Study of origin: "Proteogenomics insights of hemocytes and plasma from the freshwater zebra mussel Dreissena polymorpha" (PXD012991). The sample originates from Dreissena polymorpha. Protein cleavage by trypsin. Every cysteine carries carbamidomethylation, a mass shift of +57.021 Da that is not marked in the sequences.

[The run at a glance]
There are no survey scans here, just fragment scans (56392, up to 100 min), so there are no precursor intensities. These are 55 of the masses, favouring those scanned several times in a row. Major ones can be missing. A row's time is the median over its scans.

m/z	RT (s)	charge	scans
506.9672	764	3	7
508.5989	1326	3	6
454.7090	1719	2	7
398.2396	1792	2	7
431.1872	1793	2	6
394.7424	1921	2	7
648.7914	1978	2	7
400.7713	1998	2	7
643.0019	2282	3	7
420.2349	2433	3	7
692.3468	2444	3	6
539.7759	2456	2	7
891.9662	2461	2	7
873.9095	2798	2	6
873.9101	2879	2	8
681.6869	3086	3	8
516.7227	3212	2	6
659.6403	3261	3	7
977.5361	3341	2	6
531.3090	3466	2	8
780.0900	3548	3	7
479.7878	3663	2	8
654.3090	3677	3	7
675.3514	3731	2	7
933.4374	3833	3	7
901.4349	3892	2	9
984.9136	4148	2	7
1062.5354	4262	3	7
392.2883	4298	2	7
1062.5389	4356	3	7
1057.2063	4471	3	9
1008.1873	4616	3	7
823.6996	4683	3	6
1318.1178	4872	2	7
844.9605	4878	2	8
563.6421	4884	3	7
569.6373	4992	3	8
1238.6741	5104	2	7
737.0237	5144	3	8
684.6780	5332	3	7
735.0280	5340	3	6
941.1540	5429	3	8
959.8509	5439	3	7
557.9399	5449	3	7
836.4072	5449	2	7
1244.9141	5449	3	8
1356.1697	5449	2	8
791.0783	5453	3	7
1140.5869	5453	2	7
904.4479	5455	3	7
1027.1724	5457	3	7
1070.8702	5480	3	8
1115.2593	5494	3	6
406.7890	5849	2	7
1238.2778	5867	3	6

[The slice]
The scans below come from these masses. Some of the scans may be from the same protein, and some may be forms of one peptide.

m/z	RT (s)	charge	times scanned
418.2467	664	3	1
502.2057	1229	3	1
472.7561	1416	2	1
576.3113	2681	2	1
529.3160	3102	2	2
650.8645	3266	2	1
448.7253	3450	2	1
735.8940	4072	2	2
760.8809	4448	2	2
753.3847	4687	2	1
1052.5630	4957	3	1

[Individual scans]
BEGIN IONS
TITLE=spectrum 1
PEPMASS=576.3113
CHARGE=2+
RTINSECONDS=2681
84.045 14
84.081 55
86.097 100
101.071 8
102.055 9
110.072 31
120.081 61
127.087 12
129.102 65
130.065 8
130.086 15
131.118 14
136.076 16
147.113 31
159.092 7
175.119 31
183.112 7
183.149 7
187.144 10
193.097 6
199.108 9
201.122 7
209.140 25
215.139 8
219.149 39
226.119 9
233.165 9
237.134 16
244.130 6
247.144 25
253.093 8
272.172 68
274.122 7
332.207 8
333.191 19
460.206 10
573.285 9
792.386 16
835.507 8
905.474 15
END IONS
Peak identities: y1 +K (147.113); y2 +W (333.191); y6 (792.386); y7 +I (905.474); b2 +VF (247.144); y1-H2O (129.102); y1-NH3 (130.086); a2 (219.149); int TDKD (460.206); K-NH3 immonium (84.081); L/I immonium (86.097); F immonium (120.081); W immonium (159.092)
Proposed peptides:
#1 VFITDKDWK (confidence 0.98)

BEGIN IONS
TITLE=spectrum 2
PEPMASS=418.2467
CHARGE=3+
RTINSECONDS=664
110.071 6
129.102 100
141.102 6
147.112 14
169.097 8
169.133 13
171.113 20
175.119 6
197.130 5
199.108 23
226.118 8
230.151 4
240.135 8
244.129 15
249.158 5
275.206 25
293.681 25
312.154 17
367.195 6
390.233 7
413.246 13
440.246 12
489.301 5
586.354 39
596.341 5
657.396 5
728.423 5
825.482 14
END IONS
Peak identities: y1 +K (147.112); y2 +K (275.206); y3 +D (390.233); y4 +V (489.301); y5 +P (586.354); y5^2 (293.681); y6 +A (657.396); y7 +A (728.423); y8 +P (825.482); y8^2 (413.246); b2 +TK (230.151); b6 (596.341); y1-H2O (129.102); int PAA (240.135); int PVD (312.154); int PTPA (367.195); int PVDK (440.246)
Proposed peptides:
#1 TKPTPAAPVDKK (confidence 0.99)

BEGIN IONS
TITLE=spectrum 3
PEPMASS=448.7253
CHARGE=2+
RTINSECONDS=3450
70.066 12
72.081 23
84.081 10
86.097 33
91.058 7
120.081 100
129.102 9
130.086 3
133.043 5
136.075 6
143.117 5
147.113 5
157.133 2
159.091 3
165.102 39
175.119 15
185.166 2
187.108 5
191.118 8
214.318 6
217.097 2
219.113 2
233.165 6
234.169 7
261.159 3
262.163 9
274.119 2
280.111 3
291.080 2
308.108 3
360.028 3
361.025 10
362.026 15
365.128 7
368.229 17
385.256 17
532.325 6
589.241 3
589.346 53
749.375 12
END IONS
Peak identities: y1 +R (175.119); y3 +PL (385.256); y4 +F (532.325); y5 +G (589.346); y6 +C (749.375); b2 +FC (308.108); b3 +G (365.128); y3-NH3 (368.229); a2 (280.111); P immonium (70.066); L/I immonium (86.097); F immonium (120.081); C(cam) immonium (133.043)
Proposed peptides:
#1 FCGFPLR (confidence 0.99)

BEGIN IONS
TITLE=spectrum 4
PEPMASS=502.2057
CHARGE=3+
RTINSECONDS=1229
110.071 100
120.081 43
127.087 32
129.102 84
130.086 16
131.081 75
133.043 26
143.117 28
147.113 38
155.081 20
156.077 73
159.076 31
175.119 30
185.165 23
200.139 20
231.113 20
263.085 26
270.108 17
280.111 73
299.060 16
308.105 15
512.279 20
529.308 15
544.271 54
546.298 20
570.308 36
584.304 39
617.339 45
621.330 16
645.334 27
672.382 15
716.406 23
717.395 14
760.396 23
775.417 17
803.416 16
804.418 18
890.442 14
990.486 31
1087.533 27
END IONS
Peak identities: y1 +H (156.077); b2 +CF (308.105); a1 (133.043); a2 (280.111); H immonium (110.071); F immonium (120.081)
Proposed peptides:
#1 CFQFGSSSHSSHH (confidence 0.60)
Probable co-eluting peptide: SAGSIPGESSTPERK (3+, m/z 501.59): y1 (147.113); b2 (159.076); y4 (529.308); y7 (804.418); y9 (990.486); y10 (1087.533)

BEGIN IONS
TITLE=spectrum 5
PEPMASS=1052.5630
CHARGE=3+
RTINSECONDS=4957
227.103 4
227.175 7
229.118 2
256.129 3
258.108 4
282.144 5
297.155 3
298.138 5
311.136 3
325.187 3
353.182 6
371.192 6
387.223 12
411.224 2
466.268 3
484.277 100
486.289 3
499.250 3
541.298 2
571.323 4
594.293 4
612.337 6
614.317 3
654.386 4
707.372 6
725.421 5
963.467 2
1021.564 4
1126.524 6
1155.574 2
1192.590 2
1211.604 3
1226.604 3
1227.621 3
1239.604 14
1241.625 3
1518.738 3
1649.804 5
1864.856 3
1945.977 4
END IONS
Peak identities: y4 (387.223); y5 +P (484.277); b2 +II (227.175); b6 (654.386); b7 +A (725.421); b11 (1021.564); y5-H2O (466.268); y24-H2O^2 (1241.625); int PE (227.103); int VE (229.118); int PSA (256.129); int EQ (258.108); int PPS (282.144); int APAG (297.155); int APE (298.138); int PPSA (353.182); int PSSV (371.192); int PEAL (411.224); int PSSVDK (614.317)
Proposed peptides:
#1 IIVEQAAPAGAPEALPSSVDKWYYIPPSAL via the M+2 peak (confidence 0.60)

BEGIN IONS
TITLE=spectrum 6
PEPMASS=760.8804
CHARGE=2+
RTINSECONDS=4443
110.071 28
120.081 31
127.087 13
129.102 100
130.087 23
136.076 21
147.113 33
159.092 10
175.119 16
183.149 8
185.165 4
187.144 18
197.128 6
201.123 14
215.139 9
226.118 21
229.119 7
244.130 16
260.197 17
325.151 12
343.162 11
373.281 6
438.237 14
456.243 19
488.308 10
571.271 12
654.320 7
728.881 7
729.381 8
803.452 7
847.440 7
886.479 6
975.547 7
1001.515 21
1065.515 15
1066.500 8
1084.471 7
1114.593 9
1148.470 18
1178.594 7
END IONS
Peak identities: y1 +K (147.113); y2 +I (260.197); y3 +I (373.281); y4 +D (488.308); y7 +SLD (803.452); y9 +DM(ox) (1065.515); y10 +I (1178.594); b3 +(ac)-GDK (343.162); b4 +I (456.243); b5 +D (571.271); b10 (1148.470); y1-H2O (129.102); y1-NH3 (130.087); y9-CH4SO (1001.515); y10-CH4SO (1114.593); b3-H2O (325.151); b4-H2O (438.237); parent-CH4SO^2 (728.881); parent-CH4SO^2 isotope (729.381)
Proposed peptides:
#1 (ac)-GDKIDM(ox)SLDDIIK (confidence 0.99)

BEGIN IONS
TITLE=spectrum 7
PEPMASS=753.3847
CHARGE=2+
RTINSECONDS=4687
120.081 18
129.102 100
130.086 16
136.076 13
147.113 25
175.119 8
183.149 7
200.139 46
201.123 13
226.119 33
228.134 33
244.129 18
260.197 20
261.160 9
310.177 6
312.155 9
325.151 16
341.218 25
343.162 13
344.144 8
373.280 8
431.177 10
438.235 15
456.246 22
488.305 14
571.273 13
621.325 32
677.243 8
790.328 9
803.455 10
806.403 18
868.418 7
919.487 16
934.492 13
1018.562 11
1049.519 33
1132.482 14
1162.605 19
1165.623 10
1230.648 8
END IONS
Relative to scan 6, this peptide measures about 14.99 Da lighter. The peaks in common include scan 6's y1, y2, y3, y4 and y7.
Peak identities: y1 +K (147.113); y2 +I (260.197); y3 +I (373.280); y4 +D (488.305); y7 +SLD (803.455); y8 +M (934.492); y9 +D (1049.519); y10 +I (1162.605); y1-H2O (129.102); y1-NH3 (130.086); int LDD (344.144); int SLDD (431.177)
Proposed peptides:
#1 GDK(carb)IDMSLDDIIK (confidence 0.70)
#2 (carb)-GDKIDMSLDDIIK (confidence 0.20)

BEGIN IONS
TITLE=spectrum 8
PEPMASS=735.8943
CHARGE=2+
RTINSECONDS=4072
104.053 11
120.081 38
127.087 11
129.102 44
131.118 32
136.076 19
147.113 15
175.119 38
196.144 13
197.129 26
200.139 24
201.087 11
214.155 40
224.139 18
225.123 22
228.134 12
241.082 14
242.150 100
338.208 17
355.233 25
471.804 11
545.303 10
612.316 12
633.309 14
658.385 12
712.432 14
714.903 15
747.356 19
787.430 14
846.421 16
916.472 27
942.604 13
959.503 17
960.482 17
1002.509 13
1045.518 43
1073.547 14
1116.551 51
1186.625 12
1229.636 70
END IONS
Peak identities: y1 +R (175.119); y4 +EQL (545.303); y5 +L (658.385); y6 +E (787.430); y7 +E (916.472); y8 +E (1045.518); y9 +A (1116.551); y10 +L (1229.636); b2 +LQ (242.150); b3 +L (355.233); b2-H2O (224.139); b2-NH3 (225.123); b3-NH3 (338.208); a2 (214.155); int AE (201.087)
Proposed peptides:
#1 LQLAEEELEQLR (confidence 0.99)

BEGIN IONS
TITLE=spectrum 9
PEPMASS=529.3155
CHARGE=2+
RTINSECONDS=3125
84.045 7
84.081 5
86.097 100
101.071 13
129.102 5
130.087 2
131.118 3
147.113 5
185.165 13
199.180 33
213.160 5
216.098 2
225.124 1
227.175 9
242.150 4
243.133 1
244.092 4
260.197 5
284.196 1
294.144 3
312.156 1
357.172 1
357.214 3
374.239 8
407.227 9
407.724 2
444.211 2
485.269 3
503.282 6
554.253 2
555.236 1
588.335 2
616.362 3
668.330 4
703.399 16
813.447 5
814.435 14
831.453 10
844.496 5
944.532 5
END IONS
Peak identities: y1 +K (147.113); y2 +L (260.197); y3 +N (374.239); y4 +E (503.282); y5 +L (616.362); y6 +S (703.399); y7 +Q (831.453); y8 +L (944.532); b2 +IL (227.175); y1-H2O (129.102); y1-NH3 (130.087); y3-NH3 (357.214); y4-H2O (485.269); y7-H2O (813.447); y7-NH3 (814.435); y7-H2O^2 (407.227); y7-NH3^2 (407.724); a2 (199.180); int QS (216.098); int LE-H2O (225.124); int LQ (242.150); int LE (243.133); int EN (244.092); int SLEN (444.211); E-H2O immonium (84.045); K-NH3 immonium (84.081); L/I immonium (86.097); Q immonium (101.071)
Proposed peptides:
#1 ILQSLENLK (confidence 0.99)

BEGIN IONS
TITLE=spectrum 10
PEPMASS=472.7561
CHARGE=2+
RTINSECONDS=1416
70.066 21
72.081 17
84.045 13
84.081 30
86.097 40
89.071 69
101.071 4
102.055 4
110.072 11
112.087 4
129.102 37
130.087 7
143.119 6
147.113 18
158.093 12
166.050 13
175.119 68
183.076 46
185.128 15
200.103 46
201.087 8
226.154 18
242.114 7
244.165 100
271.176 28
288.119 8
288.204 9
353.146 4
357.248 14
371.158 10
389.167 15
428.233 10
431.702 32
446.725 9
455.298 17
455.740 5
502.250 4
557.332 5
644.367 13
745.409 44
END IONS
Peak identities: y1 +K (147.113); y2 +P (244.165); y3 +L (357.248); y5 +AE (557.332); y6 +S (644.367); y7 +T (745.409); b2 +AQ (200.103); y1-H2O (129.102); y1-NH3 (130.087); y2-H2O (226.154); y8-H2O^2 (428.233); b2-NH3 (183.076); b4-NH3 (371.158); int AE (201.087); int SAE (288.119); int TSAE (389.167); P immonium (70.066); E-H2O immonium (84.045); K-NH3 immonium (84.081); L/I immonium (86.097); Q immonium (101.071); E immonium (102.055)
Proposed peptides:
#1 AQTSAELPK (confidence 0.99)

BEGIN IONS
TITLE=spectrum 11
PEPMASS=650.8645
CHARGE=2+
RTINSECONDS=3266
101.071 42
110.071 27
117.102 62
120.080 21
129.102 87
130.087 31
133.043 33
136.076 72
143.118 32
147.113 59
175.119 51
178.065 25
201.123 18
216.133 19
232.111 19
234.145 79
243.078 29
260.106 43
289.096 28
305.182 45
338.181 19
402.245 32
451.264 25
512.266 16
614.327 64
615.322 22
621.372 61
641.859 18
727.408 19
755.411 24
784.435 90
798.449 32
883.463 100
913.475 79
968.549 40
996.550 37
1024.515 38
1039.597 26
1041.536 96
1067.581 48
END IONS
Peak identities: y1 +K (147.113); y2 +S (234.145); y3 +A (305.182); b7 (755.411); b8 +Q (883.463); b9 +I (996.550); b10 +A (1067.581); y1-H2O (129.102); y1-NH3 (130.087); y2-H2O (216.133); a2 (201.123); a7 (727.408); a9 (968.549); parent-H2O^2 (641.859); Q immonium (101.071)
Proposed peptides:
#1 DLDRIAAQIASK (confidence 0.90)
Probable co-eluting peptide: VCQEYGLLYR (2+, m/z 650.82): y1 (175.119); b2 (260.106); y2 (338.181); y3 (451.264); y5 (621.372); y6 (784.435); y7 (913.475); y8 (1041.536)

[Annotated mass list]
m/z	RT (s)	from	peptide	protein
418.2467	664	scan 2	TKPTPAAPVDKK	Uncharacterized protein (A0A9D4R0K8)
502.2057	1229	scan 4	CFQFGSSSHSSHH (uncertain)	Uncharacterized protein (A0A9D4L6F1), if the peptide is right
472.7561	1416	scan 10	AQTSAELPK	Uncharacterized protein (A0A9D4L6F1)
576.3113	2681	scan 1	VFITDKDWK	Inorganic pyrophosphatase (A0A9D4LPG1)
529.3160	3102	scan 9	ILQSLENLK	Small ribosomal subunit protein eS19 (A0A9D3YP01)
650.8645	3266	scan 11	DLDRIAAQIASK	Small ribosomal subunit protein eS19 (A0A9D3YP01)
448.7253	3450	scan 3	FCGFPLR	SAM domain-containing protein (A0A9D4IQV0)
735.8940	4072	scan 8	LQLAEEELEQLR	SAM domain-containing protein (A0A9D4IQV0)
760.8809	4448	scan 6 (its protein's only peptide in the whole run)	(ac)-GDKIDM(ox)SLDDIIK	Uncharacterized protein (A0A9D4M7Q1) (rests on one peptide)
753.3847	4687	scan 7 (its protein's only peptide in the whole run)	GDK(carb)IDMSLDDIIK (site uncertain)	Uncharacterized protein (A0A9D4M7Q1) (rests on one peptide)
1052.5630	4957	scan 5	IIVEQAAPAGAPEALPSSVDKWYYIPPSAL via the M+2 peak (uncertain)	Inorganic pyrophosphatase (A0A9D4LPG1), if the peptide is right

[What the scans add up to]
- Scans 3 and 8: 2 peptides of SAM domain-containing protein (DPMN_159617, A0A9D4IQV0). These scans cover residues 306-317 and 428-434 of its 552 residues.
- Scans 9 and 11: 2 peptides of Small ribosomal subunit protein eS19 (DPMN_076934, A0A9D3YP01). These scans cover residues 284-292 and 311-322 of its 330 residues.